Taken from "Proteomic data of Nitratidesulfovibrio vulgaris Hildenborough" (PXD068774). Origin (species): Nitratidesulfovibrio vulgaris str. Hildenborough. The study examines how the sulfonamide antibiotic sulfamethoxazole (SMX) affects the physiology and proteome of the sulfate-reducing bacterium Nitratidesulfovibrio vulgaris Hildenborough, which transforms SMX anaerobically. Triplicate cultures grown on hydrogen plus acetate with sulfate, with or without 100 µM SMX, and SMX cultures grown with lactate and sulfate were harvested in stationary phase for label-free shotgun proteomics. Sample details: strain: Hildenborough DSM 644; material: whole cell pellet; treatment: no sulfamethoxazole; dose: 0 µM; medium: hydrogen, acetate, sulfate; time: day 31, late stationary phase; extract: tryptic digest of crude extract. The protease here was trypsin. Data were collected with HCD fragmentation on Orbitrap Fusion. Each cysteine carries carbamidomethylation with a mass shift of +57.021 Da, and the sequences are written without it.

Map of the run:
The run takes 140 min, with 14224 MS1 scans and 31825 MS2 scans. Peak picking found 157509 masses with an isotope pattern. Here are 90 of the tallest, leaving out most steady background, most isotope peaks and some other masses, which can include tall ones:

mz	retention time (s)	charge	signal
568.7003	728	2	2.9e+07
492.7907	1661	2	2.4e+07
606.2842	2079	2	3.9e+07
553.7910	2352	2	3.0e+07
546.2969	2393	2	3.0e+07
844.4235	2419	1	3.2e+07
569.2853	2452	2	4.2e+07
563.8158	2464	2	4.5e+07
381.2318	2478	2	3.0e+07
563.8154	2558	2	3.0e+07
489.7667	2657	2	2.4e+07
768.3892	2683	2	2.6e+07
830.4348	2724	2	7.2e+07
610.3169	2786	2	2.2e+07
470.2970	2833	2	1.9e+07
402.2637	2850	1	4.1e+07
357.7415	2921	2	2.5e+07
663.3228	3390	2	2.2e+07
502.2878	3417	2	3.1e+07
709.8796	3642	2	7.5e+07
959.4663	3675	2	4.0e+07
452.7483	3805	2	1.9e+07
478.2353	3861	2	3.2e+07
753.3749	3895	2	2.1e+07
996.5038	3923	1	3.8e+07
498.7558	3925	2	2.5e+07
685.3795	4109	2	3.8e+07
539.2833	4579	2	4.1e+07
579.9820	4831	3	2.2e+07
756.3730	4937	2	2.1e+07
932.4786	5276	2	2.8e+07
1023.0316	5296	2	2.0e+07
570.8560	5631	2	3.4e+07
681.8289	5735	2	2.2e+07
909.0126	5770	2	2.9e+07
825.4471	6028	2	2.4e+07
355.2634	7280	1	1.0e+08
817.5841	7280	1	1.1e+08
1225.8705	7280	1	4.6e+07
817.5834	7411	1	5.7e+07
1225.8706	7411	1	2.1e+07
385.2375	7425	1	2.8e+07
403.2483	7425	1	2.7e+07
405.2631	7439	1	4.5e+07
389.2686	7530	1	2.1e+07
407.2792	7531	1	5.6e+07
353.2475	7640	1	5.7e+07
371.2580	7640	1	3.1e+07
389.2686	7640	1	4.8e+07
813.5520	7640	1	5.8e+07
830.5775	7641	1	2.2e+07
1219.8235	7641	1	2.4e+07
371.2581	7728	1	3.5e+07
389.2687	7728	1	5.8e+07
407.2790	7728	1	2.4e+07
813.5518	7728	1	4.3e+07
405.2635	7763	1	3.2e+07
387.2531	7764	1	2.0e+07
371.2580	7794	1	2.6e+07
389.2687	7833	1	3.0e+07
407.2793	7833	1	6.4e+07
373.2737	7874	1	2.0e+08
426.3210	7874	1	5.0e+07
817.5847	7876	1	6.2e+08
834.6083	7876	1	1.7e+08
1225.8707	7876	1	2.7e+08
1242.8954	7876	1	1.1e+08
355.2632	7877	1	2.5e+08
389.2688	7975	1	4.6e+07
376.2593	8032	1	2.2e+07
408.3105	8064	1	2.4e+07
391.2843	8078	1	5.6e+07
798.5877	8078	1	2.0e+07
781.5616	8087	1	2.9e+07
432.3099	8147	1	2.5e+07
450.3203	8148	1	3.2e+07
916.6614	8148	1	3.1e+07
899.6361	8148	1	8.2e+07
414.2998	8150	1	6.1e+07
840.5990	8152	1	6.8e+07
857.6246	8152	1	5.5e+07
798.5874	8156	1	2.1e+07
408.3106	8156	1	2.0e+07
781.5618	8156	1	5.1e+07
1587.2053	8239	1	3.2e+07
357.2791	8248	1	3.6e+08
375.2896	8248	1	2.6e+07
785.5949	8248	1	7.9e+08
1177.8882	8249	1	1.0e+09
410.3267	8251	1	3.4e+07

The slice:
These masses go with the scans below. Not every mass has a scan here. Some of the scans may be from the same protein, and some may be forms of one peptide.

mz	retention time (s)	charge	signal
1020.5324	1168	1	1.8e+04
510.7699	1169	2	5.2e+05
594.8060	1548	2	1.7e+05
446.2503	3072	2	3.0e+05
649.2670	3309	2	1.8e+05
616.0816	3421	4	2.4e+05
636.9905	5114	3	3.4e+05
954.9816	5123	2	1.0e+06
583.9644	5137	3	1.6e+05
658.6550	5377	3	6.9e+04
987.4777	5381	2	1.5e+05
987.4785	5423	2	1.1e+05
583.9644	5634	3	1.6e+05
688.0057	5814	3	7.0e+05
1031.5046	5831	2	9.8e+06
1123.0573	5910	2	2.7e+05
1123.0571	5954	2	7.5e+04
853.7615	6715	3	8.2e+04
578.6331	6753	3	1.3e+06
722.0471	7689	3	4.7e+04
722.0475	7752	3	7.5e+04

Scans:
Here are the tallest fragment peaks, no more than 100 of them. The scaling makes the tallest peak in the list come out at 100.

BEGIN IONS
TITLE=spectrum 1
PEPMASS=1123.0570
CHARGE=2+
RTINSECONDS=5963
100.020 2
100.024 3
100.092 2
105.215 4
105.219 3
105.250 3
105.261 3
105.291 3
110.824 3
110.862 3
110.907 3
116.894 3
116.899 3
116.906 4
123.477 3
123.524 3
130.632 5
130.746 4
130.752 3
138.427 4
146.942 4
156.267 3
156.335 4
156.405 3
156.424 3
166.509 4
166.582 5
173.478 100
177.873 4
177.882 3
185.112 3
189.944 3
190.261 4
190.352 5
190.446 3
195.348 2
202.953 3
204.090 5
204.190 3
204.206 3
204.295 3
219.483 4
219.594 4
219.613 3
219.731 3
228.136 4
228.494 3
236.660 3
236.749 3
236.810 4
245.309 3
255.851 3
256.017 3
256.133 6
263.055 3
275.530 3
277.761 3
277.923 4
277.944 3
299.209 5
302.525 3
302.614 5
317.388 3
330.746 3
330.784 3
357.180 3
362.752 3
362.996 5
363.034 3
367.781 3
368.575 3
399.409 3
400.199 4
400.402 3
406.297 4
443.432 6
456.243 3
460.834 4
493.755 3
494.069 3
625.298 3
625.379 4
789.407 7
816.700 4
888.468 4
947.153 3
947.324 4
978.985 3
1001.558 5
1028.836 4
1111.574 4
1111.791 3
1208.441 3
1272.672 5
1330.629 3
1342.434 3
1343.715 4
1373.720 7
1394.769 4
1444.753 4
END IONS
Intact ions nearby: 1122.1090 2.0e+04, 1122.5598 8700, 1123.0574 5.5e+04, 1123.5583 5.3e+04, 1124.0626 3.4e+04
Proposed peptide: VAGVEEDTATGDVIVEVEDAVK, very likely
From: Heterodisulfide reductase, putative (DVU_0848, Q72DT1)
Labelled peaks: 228.136 is b3, 299.209 is y3-H2O, 456.243 is b5, 789.407 is y7, 888.468 is y8, 1001.558 is y9, 1272.672 is y12, 1373.720 is y13, 1444.753 is y14

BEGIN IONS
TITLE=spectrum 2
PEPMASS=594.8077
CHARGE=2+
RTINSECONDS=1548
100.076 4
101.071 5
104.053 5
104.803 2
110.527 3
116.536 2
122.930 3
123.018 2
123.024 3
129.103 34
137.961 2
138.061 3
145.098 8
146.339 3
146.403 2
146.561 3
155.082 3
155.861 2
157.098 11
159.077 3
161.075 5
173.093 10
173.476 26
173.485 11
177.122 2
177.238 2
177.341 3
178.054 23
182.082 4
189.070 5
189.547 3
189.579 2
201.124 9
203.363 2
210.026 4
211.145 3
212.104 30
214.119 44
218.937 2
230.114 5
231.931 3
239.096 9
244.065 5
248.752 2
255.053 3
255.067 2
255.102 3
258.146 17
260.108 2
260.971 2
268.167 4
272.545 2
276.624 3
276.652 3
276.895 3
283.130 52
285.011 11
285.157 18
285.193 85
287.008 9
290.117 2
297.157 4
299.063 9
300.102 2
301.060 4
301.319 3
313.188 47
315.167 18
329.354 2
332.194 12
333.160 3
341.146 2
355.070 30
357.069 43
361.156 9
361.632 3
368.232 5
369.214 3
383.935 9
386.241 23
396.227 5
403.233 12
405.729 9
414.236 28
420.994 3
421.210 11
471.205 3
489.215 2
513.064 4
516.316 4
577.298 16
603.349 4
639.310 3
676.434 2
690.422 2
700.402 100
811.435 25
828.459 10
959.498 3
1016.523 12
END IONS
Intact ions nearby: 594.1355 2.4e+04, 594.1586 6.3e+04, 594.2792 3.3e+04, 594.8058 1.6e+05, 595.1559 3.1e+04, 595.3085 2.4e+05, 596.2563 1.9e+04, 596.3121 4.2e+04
Proposed peptide: ATGMQPSLAGQK, near certain
From: Heterodisulfide reductase, putative (DVU_0848, Q72DT1)
Labelled peaks: 101.071 is imm. Q, 104.053 is imm. M, 129.103 is y1-H2O, 145.098 is a2, 155.082 is b2-H2O, 173.093 is b2, 212.104 is b3-H2O, 230.114 is b3, 258.146 is y2-NH3, 290.117 is internal TGM, 315.167 is y3-NH3, 332.194 is y3, 333.160 is a4, 361.156 is b4, 369.214 is internal PSLA, 403.233 is y4, 405.729 is y8-H2O^2+, 471.205 is b5-H2O, 489.215 is b5, 516.316 is y5, 603.349 is y6, 700.402 is y7, 811.435 is y8-NH3, 828.459 is y8, 959.498 is y9, 1016.523 is y10

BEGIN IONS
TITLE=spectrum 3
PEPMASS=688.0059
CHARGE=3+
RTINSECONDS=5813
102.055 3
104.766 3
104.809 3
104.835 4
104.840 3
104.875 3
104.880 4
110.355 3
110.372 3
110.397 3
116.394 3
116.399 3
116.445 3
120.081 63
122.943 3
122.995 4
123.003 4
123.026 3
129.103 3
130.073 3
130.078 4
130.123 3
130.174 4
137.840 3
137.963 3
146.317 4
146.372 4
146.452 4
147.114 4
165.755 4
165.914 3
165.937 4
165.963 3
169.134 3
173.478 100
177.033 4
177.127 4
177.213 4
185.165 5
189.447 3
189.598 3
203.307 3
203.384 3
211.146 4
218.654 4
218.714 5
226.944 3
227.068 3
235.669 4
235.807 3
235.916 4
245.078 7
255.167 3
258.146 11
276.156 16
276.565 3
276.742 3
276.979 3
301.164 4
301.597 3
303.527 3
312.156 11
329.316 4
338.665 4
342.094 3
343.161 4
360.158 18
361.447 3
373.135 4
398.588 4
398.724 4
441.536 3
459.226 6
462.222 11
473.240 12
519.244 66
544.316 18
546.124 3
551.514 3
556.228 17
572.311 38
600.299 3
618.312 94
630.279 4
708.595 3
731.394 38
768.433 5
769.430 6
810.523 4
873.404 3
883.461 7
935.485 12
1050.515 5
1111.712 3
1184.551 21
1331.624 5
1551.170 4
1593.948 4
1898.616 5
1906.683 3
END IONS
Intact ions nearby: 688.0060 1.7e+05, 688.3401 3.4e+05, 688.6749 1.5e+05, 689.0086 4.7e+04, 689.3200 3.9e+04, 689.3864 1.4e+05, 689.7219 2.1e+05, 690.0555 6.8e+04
Proposed peptide: LPFDVPVDEDGFIVGGEEK, near certain
From: Heterodisulfide reductase, putative (DVU_0848, Q72DT1)
Labelled peaks: 102.055 is imm. E, 120.081 is imm. F, 129.103 is y1-H2O, 147.114 is y1, 211.146 is b2, 227.068 is internal DE-H2O, 245.078 is internal DE, 258.146 is y2-H2O, 276.156 is y2, 312.156 is internal DVP, 343.161 is internal VGGE, 360.158 is internal PFD, 373.135 is internal GGEE, 459.226 is internal PFDV, 462.222 is y4, 473.240 is b4, 519.244 is y5, 544.316 is a5, 556.228 is internal PVDED, 572.311 is b5, 600.299 is y6-H2O, 618.312 is y6, 731.394 is y7, 768.433 is b7, 883.461 is b8, 935.485 is y9, 1050.515 is y10, 1184.551 is b11, 1331.624 is b12

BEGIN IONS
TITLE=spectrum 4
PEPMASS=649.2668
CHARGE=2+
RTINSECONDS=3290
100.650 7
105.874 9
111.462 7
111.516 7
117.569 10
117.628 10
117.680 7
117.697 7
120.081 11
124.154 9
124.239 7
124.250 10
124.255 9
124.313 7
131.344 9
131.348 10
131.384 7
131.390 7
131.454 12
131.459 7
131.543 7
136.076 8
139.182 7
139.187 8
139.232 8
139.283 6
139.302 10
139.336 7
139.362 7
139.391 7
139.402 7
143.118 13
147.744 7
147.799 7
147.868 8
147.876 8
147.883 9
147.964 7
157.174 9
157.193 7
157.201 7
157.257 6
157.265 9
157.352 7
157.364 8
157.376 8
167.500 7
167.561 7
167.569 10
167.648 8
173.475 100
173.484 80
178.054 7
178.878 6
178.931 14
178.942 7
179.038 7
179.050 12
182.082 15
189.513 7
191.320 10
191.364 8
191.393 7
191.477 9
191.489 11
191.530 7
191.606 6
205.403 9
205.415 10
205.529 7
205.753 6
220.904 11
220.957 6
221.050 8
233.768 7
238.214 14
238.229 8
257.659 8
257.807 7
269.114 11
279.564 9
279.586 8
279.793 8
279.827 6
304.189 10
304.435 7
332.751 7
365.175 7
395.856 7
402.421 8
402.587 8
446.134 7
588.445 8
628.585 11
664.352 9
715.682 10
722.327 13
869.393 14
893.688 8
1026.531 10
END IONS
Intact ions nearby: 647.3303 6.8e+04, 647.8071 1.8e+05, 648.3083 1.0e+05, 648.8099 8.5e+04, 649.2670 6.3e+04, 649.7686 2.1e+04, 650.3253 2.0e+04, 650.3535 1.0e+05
Proposed peptide: DQNHLNFCSY, likely
From: Heterodisulfide reductase, putative (DVU_0848, Q72DT1), if the peptide is right
Labelled peaks: 120.081 is imm. F, 136.076 is imm. Y, 182.082 is y1, 269.114 is y2, 722.327 is b6, 869.393 is b7

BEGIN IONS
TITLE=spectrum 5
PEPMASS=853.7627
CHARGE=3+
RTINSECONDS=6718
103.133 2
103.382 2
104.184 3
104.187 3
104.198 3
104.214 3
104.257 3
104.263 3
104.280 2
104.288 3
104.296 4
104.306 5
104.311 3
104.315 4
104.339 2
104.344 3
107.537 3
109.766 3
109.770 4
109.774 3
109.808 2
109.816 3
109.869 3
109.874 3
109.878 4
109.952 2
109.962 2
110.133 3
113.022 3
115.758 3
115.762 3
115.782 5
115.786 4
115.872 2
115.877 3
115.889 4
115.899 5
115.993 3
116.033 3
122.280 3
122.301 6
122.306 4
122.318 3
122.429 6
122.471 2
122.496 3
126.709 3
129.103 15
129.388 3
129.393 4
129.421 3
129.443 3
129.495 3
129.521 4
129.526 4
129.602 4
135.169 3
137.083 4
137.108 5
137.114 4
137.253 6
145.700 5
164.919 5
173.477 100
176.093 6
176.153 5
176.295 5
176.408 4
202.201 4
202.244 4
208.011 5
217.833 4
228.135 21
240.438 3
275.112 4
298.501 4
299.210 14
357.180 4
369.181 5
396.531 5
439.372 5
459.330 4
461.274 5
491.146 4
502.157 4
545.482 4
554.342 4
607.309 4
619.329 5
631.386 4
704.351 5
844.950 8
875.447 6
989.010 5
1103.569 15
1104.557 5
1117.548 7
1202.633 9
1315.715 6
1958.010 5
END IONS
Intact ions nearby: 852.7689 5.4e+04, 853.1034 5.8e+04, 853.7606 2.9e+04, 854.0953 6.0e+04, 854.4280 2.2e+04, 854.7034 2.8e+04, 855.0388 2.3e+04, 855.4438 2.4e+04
Against scan 1, this peptide measures about 314.17 Da heavier. The peaks in common include scan 1's b3. Moved by the same mass: scan 1's y7 to 1103.569 (y10 here), y8 to 1202.633 (y11 here), y9 to 1315.715 (y12 here).
Proposed peptide: VAGVEEDTATGDVIVEVEDAVKGEK, very likely
From: Heterodisulfide reductase, putative (DVU_0848, Q72DT1)
Labelled peaks: 129.103 is y1-H2O, 228.135 is b3, 461.274 is y4, 631.386 is y6, 875.447 is y8, 1103.569 is y10, 1202.633 is y11, 1315.715 is y12

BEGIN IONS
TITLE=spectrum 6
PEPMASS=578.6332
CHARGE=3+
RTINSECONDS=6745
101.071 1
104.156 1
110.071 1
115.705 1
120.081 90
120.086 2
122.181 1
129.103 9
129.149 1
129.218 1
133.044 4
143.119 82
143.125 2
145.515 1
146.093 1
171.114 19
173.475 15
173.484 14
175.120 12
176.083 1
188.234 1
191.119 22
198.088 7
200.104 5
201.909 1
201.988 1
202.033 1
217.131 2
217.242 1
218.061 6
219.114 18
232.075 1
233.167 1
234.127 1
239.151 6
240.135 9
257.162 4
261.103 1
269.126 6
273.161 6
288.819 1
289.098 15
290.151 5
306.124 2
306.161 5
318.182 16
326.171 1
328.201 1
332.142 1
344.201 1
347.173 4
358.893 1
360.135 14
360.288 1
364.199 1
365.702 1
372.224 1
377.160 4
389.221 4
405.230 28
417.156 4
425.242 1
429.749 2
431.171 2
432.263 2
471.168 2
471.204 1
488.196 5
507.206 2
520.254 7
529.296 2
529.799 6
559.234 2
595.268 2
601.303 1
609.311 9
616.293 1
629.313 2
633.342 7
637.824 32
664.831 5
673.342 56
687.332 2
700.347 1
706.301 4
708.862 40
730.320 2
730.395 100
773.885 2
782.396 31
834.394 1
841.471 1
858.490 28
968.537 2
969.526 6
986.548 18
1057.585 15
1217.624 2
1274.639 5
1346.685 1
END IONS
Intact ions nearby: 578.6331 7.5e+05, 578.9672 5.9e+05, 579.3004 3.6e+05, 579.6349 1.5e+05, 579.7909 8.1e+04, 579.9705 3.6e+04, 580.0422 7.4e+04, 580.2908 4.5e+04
Proposed peptide: GIFAAGCAQKPLDVMR, near certain
From: Heterodisulfide reductase, putative (DVU_0848, Q72DT1)
Labelled peaks: 101.071 is imm. Q, 120.081 is imm. F, 133.044 is imm. C(cam), 143.119 is a2, 171.114 is b2, 175.120 is y1, 191.119 is internal FA-CO, 200.104 is internal AQ, 218.061 is internal GC, 219.114 is internal FA, 232.075 is internal CA, 257.162 is internal QK, 289.098 is internal AGC, 290.151 is internal FAA, 306.161 is y2, 318.182 is b3, 326.171 is internal PLD, 328.201 is internal AQK, 347.173 is internal FAAG, 360.135 is internal CAQ, 365.702 is y6^2+, 389.221 is b4, 405.230 is y3, 417.156 is internal GCAQ, 425.242 is internal PLDV, 429.749 is y7^2+, 520.254 is y4, 529.296 is y9^2+, 609.311 is y10^2+, 629.313 is y11-NH3^2+, 633.342 is y5, 637.824 is y11^2+, 664.831 is y12-NH3^2+, 673.342 is y12^2+, 700.347 is y13-NH3^2+, 708.862 is y13^2+, 730.395 is y6, 773.885 is y14-NH3^2+, 782.396 is y14^2+, 841.471 is y7-NH3, 858.490 is y7, 968.537 is y8-H2O, 969.526 is y8-NH3, 986.548 is y8, 1057.585 is y9, 1217.624 is y10, 1274.639 is y11

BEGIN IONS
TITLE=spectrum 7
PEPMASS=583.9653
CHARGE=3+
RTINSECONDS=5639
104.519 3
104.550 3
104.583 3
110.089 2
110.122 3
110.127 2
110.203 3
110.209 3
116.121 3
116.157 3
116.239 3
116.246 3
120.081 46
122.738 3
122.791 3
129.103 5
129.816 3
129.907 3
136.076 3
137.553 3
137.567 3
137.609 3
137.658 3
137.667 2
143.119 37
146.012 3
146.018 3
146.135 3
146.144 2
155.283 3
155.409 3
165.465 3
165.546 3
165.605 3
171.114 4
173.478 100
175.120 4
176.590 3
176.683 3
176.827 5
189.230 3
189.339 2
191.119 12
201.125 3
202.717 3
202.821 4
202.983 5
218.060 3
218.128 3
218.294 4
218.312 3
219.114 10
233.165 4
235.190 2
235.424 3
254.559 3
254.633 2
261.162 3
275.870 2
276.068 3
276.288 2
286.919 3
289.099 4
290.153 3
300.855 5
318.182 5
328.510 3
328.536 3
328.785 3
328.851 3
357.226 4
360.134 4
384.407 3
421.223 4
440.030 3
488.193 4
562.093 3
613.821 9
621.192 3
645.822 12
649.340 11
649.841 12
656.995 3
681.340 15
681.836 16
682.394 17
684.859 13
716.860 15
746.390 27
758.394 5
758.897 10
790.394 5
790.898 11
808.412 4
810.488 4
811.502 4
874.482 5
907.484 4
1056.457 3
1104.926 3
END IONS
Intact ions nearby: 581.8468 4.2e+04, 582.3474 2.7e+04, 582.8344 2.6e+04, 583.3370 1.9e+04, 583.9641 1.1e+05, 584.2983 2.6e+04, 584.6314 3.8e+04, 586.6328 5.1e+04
Against scan 6, the neutral mass is about 16.00 Da heavier. Shared peaks include scan 6's b2, b3 and y1. Moved by the same mass, divided by the ion's charge: that scan's y3 to 421.223, y5 to 649.340, y6 to 746.390, y7 to 874.482, y11^2+ to 645.822.
Proposed peptide: GIFAAGCAQKPLDVM[Oxidation]R, near certain
From: Heterodisulfide reductase, putative (DVU_0848, Q72DT1)
Labelled peaks: 120.081 is imm. F, 143.119 is a2, 171.114 is b2, 175.120 is y1, 289.099 is internal AGC, 290.153 is internal FAA, 318.182 is b3, 357.226 is y3-CH4SO, 360.134 is internal CAQ, 421.223 is y3, 613.821 is y11-CH4SO^2+, 645.822 is y11^2+, 649.340 is y5, 681.340 is y12^2+, 681.836 is y12^2+ 13C, 682.394 is y6-CH4SO, 684.859 is y13-CH4SO^2+, 716.860 is y13^2+, 746.390 is y6, 758.394 is y14-CH4SO^2+, 790.394 is y14^2+, 810.488 is y7-CH4SO, 874.482 is y7

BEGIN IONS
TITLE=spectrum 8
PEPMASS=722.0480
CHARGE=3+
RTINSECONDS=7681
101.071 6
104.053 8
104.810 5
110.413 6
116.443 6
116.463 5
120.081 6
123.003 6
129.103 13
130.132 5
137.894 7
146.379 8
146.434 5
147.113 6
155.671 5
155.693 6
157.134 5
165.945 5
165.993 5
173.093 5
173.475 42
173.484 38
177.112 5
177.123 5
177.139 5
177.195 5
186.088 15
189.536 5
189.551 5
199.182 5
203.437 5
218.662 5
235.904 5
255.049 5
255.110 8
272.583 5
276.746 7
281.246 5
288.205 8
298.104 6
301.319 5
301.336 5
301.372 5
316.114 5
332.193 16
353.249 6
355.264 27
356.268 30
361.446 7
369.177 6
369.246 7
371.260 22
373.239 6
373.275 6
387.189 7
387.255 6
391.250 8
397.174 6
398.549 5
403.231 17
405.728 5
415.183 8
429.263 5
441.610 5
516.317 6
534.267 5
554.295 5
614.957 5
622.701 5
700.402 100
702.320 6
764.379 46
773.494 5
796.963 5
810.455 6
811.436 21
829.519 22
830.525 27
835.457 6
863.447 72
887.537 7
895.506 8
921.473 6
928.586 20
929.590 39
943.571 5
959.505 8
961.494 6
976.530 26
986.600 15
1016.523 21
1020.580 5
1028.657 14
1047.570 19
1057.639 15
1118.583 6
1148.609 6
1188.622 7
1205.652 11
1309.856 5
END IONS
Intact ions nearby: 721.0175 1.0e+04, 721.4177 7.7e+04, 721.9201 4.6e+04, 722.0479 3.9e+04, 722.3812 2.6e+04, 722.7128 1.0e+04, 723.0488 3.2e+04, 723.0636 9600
Compared with scan 2, this peptide measures about 975.52 Da heavier. The peaks in common include scan 2's y3, y4, y5, y7, y9 and y10. Moved by the same mass: that scan's b2 to 1148.609 (b10 here).
Proposed peptide: VRYDMVVLATGMQPSLAGQK, near certain
From: Heterodisulfide reductase, putative (DVU_0848, Q72DT1)
Labelled peaks: 101.071 is imm. Q, 104.053 is imm. M, 129.103 is y1-H2O, 147.113 is y1, 332.193 is y3, 391.250 is a3, 403.231 is y4, 405.728 is y8-H2O^2+, 516.317 is y5, 534.267 is b4, 554.295 is internal PSLAGQ, 700.402 is y7, 764.379 is b6, 810.455 is y8-H2O, 811.436 is y8-NH3, 835.457 is a7, 863.447 is b7, 959.505 is y9, 976.530 is b8, 1016.523 is y10, 1047.570 is b9, 1148.609 is b10
Likely co-fragmented peptide: EADVVVGAVLITGAK [z=2] - 316.114 is b3, 415.183 is b4, 829.519 is y9, 928.586 is y10

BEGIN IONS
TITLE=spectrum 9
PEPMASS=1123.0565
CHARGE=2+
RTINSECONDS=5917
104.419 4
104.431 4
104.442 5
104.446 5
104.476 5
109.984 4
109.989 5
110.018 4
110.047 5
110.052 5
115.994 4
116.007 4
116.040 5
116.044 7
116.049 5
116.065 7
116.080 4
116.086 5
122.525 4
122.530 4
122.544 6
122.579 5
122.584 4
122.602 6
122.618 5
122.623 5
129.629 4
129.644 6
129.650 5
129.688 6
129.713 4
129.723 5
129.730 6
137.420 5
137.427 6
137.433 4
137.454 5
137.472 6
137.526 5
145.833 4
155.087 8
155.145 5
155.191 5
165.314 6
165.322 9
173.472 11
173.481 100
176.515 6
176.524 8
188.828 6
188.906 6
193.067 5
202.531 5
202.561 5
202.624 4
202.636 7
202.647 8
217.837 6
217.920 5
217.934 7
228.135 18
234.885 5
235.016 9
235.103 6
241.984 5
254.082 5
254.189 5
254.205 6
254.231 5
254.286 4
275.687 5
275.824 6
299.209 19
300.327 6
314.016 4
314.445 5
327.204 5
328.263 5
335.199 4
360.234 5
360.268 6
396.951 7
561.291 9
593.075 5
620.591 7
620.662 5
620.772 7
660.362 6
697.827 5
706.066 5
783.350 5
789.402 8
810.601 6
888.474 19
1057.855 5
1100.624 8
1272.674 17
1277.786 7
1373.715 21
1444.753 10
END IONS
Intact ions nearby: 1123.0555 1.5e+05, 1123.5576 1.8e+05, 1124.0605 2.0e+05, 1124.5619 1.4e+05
Same precursor as scan 1. Recurring here: scan 1's b3, y7, y8, y12, y13 and y14.
Proposed peptide: VAGVEEDTATGDVIVEVEDAVK, very likely
From: Heterodisulfide reductase, putative (DVU_0848, Q72DT1)
Labelled peaks: 228.135 is b3, 299.209 is y3-H2O, 327.204 is b4, 561.291 is y5, 660.362 is y6, 783.350 is b8-H2O, 789.402 is y7, 888.474 is y8, 1100.624 is y10, 1272.674 is y12, 1373.715 is y13, 1444.753 is y14

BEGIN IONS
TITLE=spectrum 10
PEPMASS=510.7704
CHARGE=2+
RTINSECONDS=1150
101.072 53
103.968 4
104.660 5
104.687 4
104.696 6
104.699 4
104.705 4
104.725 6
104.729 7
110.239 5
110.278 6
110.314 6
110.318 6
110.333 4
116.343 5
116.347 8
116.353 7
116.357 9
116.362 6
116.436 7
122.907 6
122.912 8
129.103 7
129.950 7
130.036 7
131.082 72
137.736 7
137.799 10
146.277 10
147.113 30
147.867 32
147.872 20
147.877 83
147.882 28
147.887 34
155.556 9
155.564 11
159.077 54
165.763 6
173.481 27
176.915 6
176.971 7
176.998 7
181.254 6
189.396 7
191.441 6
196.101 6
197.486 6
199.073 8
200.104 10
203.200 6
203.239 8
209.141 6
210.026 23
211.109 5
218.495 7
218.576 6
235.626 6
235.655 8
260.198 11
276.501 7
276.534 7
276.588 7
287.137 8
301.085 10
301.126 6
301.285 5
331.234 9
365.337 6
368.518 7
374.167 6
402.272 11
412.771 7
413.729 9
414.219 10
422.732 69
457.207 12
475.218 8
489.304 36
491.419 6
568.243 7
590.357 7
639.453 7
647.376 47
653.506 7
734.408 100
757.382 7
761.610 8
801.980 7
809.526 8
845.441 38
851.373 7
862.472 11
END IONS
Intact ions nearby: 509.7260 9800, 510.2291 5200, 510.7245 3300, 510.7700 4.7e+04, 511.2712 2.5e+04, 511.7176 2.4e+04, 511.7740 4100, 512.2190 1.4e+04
Proposed peptide: SAQSGTSAALK, near certain
From: Heterodisulfide reductase, putative (DVU_0848, Q72DT1)
Labelled peaks: 101.072 is imm. Q, 129.103 is y1-H2O, 131.082 is a2, 147.113 is y1, 159.077 is b2, 260.198 is y2, 287.137 is b3, 331.234 is y3, 374.167 is b4, 402.272 is y4, 422.732 is y9-H2O^2+, 489.304 is y5, 590.357 is y6, 647.376 is y7, 734.408 is y8, 845.441 is y9-NH3, 862.472 is y9

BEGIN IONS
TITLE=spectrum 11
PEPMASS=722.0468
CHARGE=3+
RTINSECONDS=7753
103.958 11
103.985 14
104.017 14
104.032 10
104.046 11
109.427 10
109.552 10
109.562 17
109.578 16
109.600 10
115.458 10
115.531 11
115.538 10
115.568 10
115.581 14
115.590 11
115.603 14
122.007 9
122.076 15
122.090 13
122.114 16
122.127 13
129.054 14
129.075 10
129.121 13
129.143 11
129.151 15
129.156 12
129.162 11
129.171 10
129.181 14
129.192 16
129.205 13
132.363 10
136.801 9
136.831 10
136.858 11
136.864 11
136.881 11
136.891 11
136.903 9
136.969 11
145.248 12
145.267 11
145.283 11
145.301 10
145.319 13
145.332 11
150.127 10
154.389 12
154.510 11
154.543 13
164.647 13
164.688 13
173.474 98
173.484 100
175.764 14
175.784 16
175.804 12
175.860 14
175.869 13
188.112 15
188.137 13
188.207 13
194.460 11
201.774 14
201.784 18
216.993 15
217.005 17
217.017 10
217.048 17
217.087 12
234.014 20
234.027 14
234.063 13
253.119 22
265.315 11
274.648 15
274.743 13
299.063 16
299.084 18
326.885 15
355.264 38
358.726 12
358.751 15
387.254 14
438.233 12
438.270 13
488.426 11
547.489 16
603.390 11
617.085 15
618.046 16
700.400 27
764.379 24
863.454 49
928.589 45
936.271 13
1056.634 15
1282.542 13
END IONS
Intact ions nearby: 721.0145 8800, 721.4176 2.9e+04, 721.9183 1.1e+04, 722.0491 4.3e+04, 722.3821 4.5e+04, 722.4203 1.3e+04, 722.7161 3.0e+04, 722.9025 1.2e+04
The same precursor as scan 8. The peaks in common include that scan's b6, b7 and y7.
Proposed peptide: VRYDMVVLATGMQPSLAGQK, toss-up
From: Heterodisulfide reductase, putative (DVU_0848, Q72DT1), if the peptide is right
Labelled peaks: 700.400 is y7, 764.379 is b6, 863.454 is b7

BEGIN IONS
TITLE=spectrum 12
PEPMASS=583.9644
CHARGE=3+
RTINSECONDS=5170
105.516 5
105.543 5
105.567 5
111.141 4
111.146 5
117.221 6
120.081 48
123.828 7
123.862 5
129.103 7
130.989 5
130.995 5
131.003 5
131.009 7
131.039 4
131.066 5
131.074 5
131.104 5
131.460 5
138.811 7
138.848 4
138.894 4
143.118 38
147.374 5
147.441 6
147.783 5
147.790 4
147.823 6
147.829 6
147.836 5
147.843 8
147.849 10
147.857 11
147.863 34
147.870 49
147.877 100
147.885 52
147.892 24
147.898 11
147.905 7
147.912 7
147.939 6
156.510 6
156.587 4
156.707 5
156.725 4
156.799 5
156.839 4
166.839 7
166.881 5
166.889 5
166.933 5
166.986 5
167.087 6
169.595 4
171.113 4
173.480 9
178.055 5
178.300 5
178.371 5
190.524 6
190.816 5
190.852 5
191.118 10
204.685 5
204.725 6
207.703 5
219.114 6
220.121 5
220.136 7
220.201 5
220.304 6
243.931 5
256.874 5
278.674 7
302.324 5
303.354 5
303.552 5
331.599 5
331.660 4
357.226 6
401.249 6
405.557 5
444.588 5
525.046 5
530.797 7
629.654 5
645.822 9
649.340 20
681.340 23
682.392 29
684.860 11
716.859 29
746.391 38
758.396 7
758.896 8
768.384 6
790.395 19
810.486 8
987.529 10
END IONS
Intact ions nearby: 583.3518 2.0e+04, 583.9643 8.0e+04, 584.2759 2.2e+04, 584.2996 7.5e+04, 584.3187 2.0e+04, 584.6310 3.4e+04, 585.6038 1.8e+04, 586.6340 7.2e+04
Same precursor as scan 7, but 8 min earlier. Shared peaks include scan 7's b2, y5, y6, y11^2+, y12^2+, y13^2+ and y14^2+.
Proposed peptide: GIFAAGCAQKPLDVM[Oxidation]R, very likely
From: Heterodisulfide reductase, putative (DVU_0848, Q72DT1)
Labelled peaks: 120.081 is imm. F, 143.118 is a2, 171.113 is b2, 357.226 is y3-CH4SO, 645.822 is y11^2+, 649.340 is y5, 681.340 is y12^2+, 682.392 is y6-CH4SO, 684.860 is y13-CH4SO^2+, 716.859 is y13^2+, 746.391 is y6, 758.396 is y14-CH4SO^2+, 758.896 is y14-CH4SO^2+ 13C, 790.395 is y14^2+, 810.486 is y7-CH4SO

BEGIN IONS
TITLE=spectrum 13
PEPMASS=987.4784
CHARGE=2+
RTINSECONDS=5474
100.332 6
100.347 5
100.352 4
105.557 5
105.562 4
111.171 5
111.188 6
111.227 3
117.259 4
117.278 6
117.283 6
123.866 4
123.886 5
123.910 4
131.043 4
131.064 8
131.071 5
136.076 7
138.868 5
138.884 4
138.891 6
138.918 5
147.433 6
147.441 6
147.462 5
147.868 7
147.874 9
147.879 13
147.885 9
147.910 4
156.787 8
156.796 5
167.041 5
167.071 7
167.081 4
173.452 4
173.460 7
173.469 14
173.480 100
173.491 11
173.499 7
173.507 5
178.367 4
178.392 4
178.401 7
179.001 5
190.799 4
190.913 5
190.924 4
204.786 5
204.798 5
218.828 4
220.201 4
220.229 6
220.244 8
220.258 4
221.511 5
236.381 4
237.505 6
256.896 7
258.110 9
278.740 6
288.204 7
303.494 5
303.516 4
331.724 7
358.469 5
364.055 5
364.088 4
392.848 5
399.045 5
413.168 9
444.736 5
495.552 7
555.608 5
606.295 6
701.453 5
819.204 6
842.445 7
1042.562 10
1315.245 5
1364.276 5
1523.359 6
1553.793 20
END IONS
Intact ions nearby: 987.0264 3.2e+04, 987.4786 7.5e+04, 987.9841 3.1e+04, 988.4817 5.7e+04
Proposed peptide: EQYPDAEVTVYYIDLR, very likely
From: Heterodisulfide reductase, putative (DVU_0848, Q72DT1)
Labelled peaks: 136.076 is imm. Y, 258.110 is b2, 288.204 is y2, 842.445 is y6, 1042.562 is y8, 1553.793 is y13

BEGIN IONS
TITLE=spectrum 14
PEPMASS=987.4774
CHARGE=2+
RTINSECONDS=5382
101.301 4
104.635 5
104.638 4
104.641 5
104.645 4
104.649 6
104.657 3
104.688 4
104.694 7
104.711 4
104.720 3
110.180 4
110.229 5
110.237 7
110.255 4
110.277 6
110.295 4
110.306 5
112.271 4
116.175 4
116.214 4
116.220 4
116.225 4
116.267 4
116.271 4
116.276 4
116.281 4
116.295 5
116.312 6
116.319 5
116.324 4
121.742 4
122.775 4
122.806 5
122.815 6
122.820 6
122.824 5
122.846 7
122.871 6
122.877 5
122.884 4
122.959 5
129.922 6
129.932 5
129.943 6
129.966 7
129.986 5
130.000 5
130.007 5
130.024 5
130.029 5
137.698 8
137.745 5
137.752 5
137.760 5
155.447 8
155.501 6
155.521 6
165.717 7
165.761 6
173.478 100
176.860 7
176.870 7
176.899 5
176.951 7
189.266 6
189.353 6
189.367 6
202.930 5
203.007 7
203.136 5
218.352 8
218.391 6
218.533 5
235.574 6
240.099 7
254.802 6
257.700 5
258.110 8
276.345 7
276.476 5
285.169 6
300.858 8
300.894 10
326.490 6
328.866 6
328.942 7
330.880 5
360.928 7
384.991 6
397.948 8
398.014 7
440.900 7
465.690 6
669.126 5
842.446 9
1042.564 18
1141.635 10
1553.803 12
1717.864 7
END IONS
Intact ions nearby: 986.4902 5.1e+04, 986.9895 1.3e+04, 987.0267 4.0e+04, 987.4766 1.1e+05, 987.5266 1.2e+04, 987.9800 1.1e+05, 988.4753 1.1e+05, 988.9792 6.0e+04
The same precursor as scan 13, but 2 min earlier. Shared peaks include that scan's b2, y6, y8 and y13.
Proposed peptide: EQYPDAEVTVYYIDLR, very likely
From: Heterodisulfide reductase, putative (DVU_0848, Q72DT1)
Labelled peaks: 240.099 is b2-H2O, 258.110 is b2, 842.446 is y6, 1042.564 is y8, 1141.635 is y9, 1553.803 is y13

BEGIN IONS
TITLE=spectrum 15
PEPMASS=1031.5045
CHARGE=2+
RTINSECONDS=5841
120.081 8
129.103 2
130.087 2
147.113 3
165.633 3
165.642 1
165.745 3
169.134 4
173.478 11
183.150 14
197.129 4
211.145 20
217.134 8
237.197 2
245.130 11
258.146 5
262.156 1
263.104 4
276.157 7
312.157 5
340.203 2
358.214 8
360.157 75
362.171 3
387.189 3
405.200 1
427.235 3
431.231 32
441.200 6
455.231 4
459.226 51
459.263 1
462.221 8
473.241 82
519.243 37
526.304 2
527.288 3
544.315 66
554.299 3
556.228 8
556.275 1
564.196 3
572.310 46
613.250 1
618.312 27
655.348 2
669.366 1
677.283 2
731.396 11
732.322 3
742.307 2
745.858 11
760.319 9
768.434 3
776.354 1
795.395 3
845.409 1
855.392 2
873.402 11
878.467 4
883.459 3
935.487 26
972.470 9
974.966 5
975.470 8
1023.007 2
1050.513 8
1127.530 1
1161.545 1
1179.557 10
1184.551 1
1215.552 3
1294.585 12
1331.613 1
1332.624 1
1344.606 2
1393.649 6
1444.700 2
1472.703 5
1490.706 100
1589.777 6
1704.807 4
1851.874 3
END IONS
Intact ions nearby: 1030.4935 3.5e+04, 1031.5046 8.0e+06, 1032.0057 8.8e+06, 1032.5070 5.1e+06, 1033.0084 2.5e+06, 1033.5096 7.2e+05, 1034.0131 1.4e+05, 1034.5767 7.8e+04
The same neutral mass as scan 3, at another charge and at about the same time. The peaks in common include scan 3's y1, y2, y4, y5, y6, y7, y9 and y10.
Proposed peptide: LPFDVPVDEDGFIVGGEEK, near certain
From: Heterodisulfide reductase, putative (DVU_0848, Q72DT1)
Labelled peaks: 120.081 is imm. F, 129.103 is y1-H2O, 130.087 is y1-NH3, 147.113 is y1, 169.134 is internal VP-CO, 183.150 is a2, 197.129 is internal VP, 211.145 is b2, 217.134 is internal PF-CO, 245.130 is internal PF, 258.146 is y2-H2O, 263.104 is internal FD, 276.157 is y2, 312.157 is internal DVP, 340.203 is b3-H2O, 358.214 is b3, 360.157 is internal PFD, 362.171 is internal FDV, 387.189 is y3-H2O, 405.200 is y3, 441.200 is internal PVDE, 455.231 is b4-H2O, 459.226 is internal PFDV, 462.221 is y4, 473.241 is b4, 519.243 is y5, 544.315 is a5, 554.299 is b5-H2O, 556.228 is internal PVDED, 556.275 is internal PFDVP, 572.310 is b5, 613.250 is internal PVDEDG, 618.312 is y6, 655.348 is internal PFDVPV, 669.366 is b6, 731.396 is y7, 745.858 is y14^2+, 768.434 is b7, 795.395 is y15^2+, 878.467 is y8, 883.459 is b8, 935.487 is y9, 974.966 is y18^2+, 975.470 is y18^2+ 13C, 1050.513 is y10, 1127.530 is b10, 1161.545 is y11-H2O, 1179.557 is y11, 1184.551 is b11, 1294.585 is y12, 1331.613 is b12, 1332.624 is b12 13C, 1393.649 is y13, 1444.700 is b13, 1472.703 is y14-H2O, 1490.706 is y14, 1589.777 is y15, 1704.807 is y16, 1851.874 is y17

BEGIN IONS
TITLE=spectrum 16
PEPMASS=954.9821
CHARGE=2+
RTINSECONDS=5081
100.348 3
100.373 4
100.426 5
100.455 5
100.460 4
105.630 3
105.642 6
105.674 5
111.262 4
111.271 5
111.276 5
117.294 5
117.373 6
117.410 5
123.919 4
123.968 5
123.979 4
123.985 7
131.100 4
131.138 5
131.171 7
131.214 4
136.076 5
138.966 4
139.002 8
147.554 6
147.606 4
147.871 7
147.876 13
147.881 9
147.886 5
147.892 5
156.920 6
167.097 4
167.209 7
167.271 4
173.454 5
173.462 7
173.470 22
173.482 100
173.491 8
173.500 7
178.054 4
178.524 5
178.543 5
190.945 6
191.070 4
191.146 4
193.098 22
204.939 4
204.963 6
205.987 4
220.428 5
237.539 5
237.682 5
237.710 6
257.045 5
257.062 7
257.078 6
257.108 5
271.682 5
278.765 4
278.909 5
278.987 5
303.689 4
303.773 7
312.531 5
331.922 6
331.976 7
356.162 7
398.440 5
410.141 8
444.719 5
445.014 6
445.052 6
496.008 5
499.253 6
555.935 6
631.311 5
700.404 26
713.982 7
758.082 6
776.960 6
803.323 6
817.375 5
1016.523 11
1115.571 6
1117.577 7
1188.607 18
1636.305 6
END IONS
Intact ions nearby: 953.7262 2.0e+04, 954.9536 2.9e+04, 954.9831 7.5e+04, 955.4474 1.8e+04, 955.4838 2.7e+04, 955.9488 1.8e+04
Proposed peptide: YDMVVLATGMQPSLAGQK, very likely
From: Heterodisulfide reductase, putative (DVU_0848, Q72DT1)
Labelled peaks: 136.076 is imm. Y, 410.141 is b3, 700.404 is y7, 1016.523 is y10, 1117.577 is y11, 1188.607 is y12

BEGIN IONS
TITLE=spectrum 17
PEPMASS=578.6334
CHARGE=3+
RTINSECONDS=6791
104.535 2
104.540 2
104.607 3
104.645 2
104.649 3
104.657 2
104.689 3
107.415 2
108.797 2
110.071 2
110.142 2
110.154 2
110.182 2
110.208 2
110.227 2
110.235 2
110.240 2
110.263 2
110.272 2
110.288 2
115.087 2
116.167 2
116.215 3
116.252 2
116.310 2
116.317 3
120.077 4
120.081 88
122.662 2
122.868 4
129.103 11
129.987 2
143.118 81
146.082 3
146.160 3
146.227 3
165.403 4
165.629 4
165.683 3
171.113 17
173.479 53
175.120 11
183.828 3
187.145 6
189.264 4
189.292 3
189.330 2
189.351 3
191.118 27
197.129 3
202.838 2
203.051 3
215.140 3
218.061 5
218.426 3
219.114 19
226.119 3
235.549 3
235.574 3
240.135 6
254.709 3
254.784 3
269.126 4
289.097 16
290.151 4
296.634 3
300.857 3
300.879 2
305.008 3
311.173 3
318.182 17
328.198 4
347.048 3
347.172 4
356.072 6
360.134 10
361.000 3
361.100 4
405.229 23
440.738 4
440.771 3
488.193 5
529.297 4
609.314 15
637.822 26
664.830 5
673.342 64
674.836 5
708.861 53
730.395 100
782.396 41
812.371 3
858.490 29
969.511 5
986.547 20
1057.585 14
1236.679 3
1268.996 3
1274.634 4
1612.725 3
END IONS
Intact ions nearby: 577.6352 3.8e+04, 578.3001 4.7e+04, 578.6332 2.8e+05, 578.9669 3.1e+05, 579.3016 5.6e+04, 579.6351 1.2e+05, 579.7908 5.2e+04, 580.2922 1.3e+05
Same precursor as scan 6. Shared peaks include scan 6's y9, y9^2+, y10^2+, y11, y11^2+, y12^2+, y13^2+ and y14^2+.
Proposed peptide: GIFAAGCAQKPLDVMR, near certain
From: Heterodisulfide reductase, putative (DVU_0848, Q72DT1)
Labelled peaks: 120.081 is imm. F, 143.118 is a2, 171.113 is b2, 175.120 is y1, 191.118 is internal FA-CO, 218.061 is internal GC, 219.114 is internal FA, 289.097 is internal AGC, 290.151 is internal FAA, 318.182 is b3, 328.198 is internal AQK, 347.172 is internal FAAG, 360.134 is internal CAQ, 405.229 is y3, 529.297 is y9^2+, 609.314 is y10^2+, 637.822 is y11^2+, 664.830 is y12-NH3^2+, 673.342 is y12^2+, 708.861 is y13^2+, 730.395 is y6, 782.396 is y14^2+, 858.490 is y7, 986.547 is y8, 1057.585 is y9, 1274.634 is y11

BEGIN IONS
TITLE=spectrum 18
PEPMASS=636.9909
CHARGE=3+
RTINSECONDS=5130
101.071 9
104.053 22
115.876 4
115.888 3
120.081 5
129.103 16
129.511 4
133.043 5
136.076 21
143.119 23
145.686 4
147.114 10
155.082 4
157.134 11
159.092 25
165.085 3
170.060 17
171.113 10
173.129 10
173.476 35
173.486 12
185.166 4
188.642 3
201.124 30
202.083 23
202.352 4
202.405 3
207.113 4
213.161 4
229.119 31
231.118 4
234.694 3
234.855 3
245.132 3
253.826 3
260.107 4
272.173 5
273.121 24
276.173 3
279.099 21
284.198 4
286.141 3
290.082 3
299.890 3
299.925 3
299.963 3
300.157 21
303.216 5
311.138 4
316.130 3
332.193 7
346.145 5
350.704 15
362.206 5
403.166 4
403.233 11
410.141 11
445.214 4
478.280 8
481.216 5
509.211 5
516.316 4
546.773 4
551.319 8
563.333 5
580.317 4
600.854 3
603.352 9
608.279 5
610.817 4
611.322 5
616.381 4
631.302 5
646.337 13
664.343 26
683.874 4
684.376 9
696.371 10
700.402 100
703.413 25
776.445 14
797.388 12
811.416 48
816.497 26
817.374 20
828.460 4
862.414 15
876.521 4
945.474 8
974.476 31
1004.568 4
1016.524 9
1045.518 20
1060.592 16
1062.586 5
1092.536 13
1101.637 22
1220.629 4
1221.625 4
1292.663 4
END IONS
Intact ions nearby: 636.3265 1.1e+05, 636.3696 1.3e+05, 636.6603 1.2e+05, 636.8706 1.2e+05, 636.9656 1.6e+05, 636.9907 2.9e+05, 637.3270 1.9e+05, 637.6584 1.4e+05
The same neutral mass as scan 16, in a different charge state. Recurring here: that scan's b3, y7 and y10.
Proposed peptide: YDMVVLATGMQPSLAGQK, near certain
From: Heterodisulfide reductase, putative (DVU_0848, Q72DT1)
Labelled peaks: 101.071 is imm. Q, 104.053 is imm. M, 129.103 is y1-H2O, 136.076 is imm. Y, 147.114 is y1, 279.099 is b2, 284.198 is internal VLA, 332.193 is y3, 346.145 is internal DMV, 350.704 is y7^2+, 403.233 is y4, 410.141 is b3, 445.214 is internal DMVV, 481.216 is a4, 509.211 is b4, 516.316 is y5, 603.352 is y6, 608.279 is b5, 700.402 is y7, 828.460 is y8, 1016.524 is y10

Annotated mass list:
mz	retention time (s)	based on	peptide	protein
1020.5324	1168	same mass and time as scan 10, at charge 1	SAQSGTSAALK	Heterodisulfide reductase, putative (Q72DT1)
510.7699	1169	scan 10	SAQSGTSAALK	Heterodisulfide reductase, putative (Q72DT1)
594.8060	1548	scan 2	ATGMQPSLAGQK	Heterodisulfide reductase, putative (Q72DT1)
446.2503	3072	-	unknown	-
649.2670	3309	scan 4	DQNHLNFCSY (uncertain)	Heterodisulfide reductase, putative (Q72DT1), if the peptide is right
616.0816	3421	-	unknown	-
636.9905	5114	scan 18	YDMVVLATGMQPSLAGQK	Heterodisulfide reductase, putative (Q72DT1)
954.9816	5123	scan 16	YDMVVLATGMQPSLAGQK	Heterodisulfide reductase, putative (Q72DT1)
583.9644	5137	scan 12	GIFAAGCAQKPLDVM[Oxidation]R	Heterodisulfide reductase, putative (Q72DT1)
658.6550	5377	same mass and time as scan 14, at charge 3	EQYPDAEVTVYYIDLR	Heterodisulfide reductase, putative (Q72DT1)
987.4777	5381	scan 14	EQYPDAEVTVYYIDLR	Heterodisulfide reductase, putative (Q72DT1)
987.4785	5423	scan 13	EQYPDAEVTVYYIDLR	Heterodisulfide reductase, putative (Q72DT1)
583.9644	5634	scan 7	GIFAAGCAQKPLDVM[Oxidation]R	Heterodisulfide reductase, putative (Q72DT1)
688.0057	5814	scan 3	LPFDVPVDEDGFIVGGEEK	Heterodisulfide reductase, putative (Q72DT1)
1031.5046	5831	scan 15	LPFDVPVDEDGFIVGGEEK	Heterodisulfide reductase, putative (Q72DT1)
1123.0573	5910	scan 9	VAGVEEDTATGDVIVEVEDAVK	Heterodisulfide reductase, putative (Q72DT1)
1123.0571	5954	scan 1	VAGVEEDTATGDVIVEVEDAVK	Heterodisulfide reductase, putative (Q72DT1)
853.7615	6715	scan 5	VAGVEEDTATGDVIVEVEDAVKGEK	Heterodisulfide reductase, putative (Q72DT1)
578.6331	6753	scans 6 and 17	GIFAAGCAQKPLDVMR	Heterodisulfide reductase, putative (Q72DT1)
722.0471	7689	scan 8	VRYDMVVLATGMQPSLAGQK	Heterodisulfide reductase, putative (Q72DT1)
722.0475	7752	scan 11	VRYDMVVLATGMQPSLAGQK (uncertain)	Heterodisulfide reductase, putative (Q72DT1), if the peptide is right

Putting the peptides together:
- Scans 1, 2, 3, 5, 6, 7, 8, 9, 10, 12, 13, 14, 15, 16, 17 and 18: 9 peptides of Heterodisulfide reductase, putative (DVU_0848, Q72DT1). These scans cover residues 272-287, 312-336 and 339-404 of its 412 residues. Scans 4 and 11 may belong here too.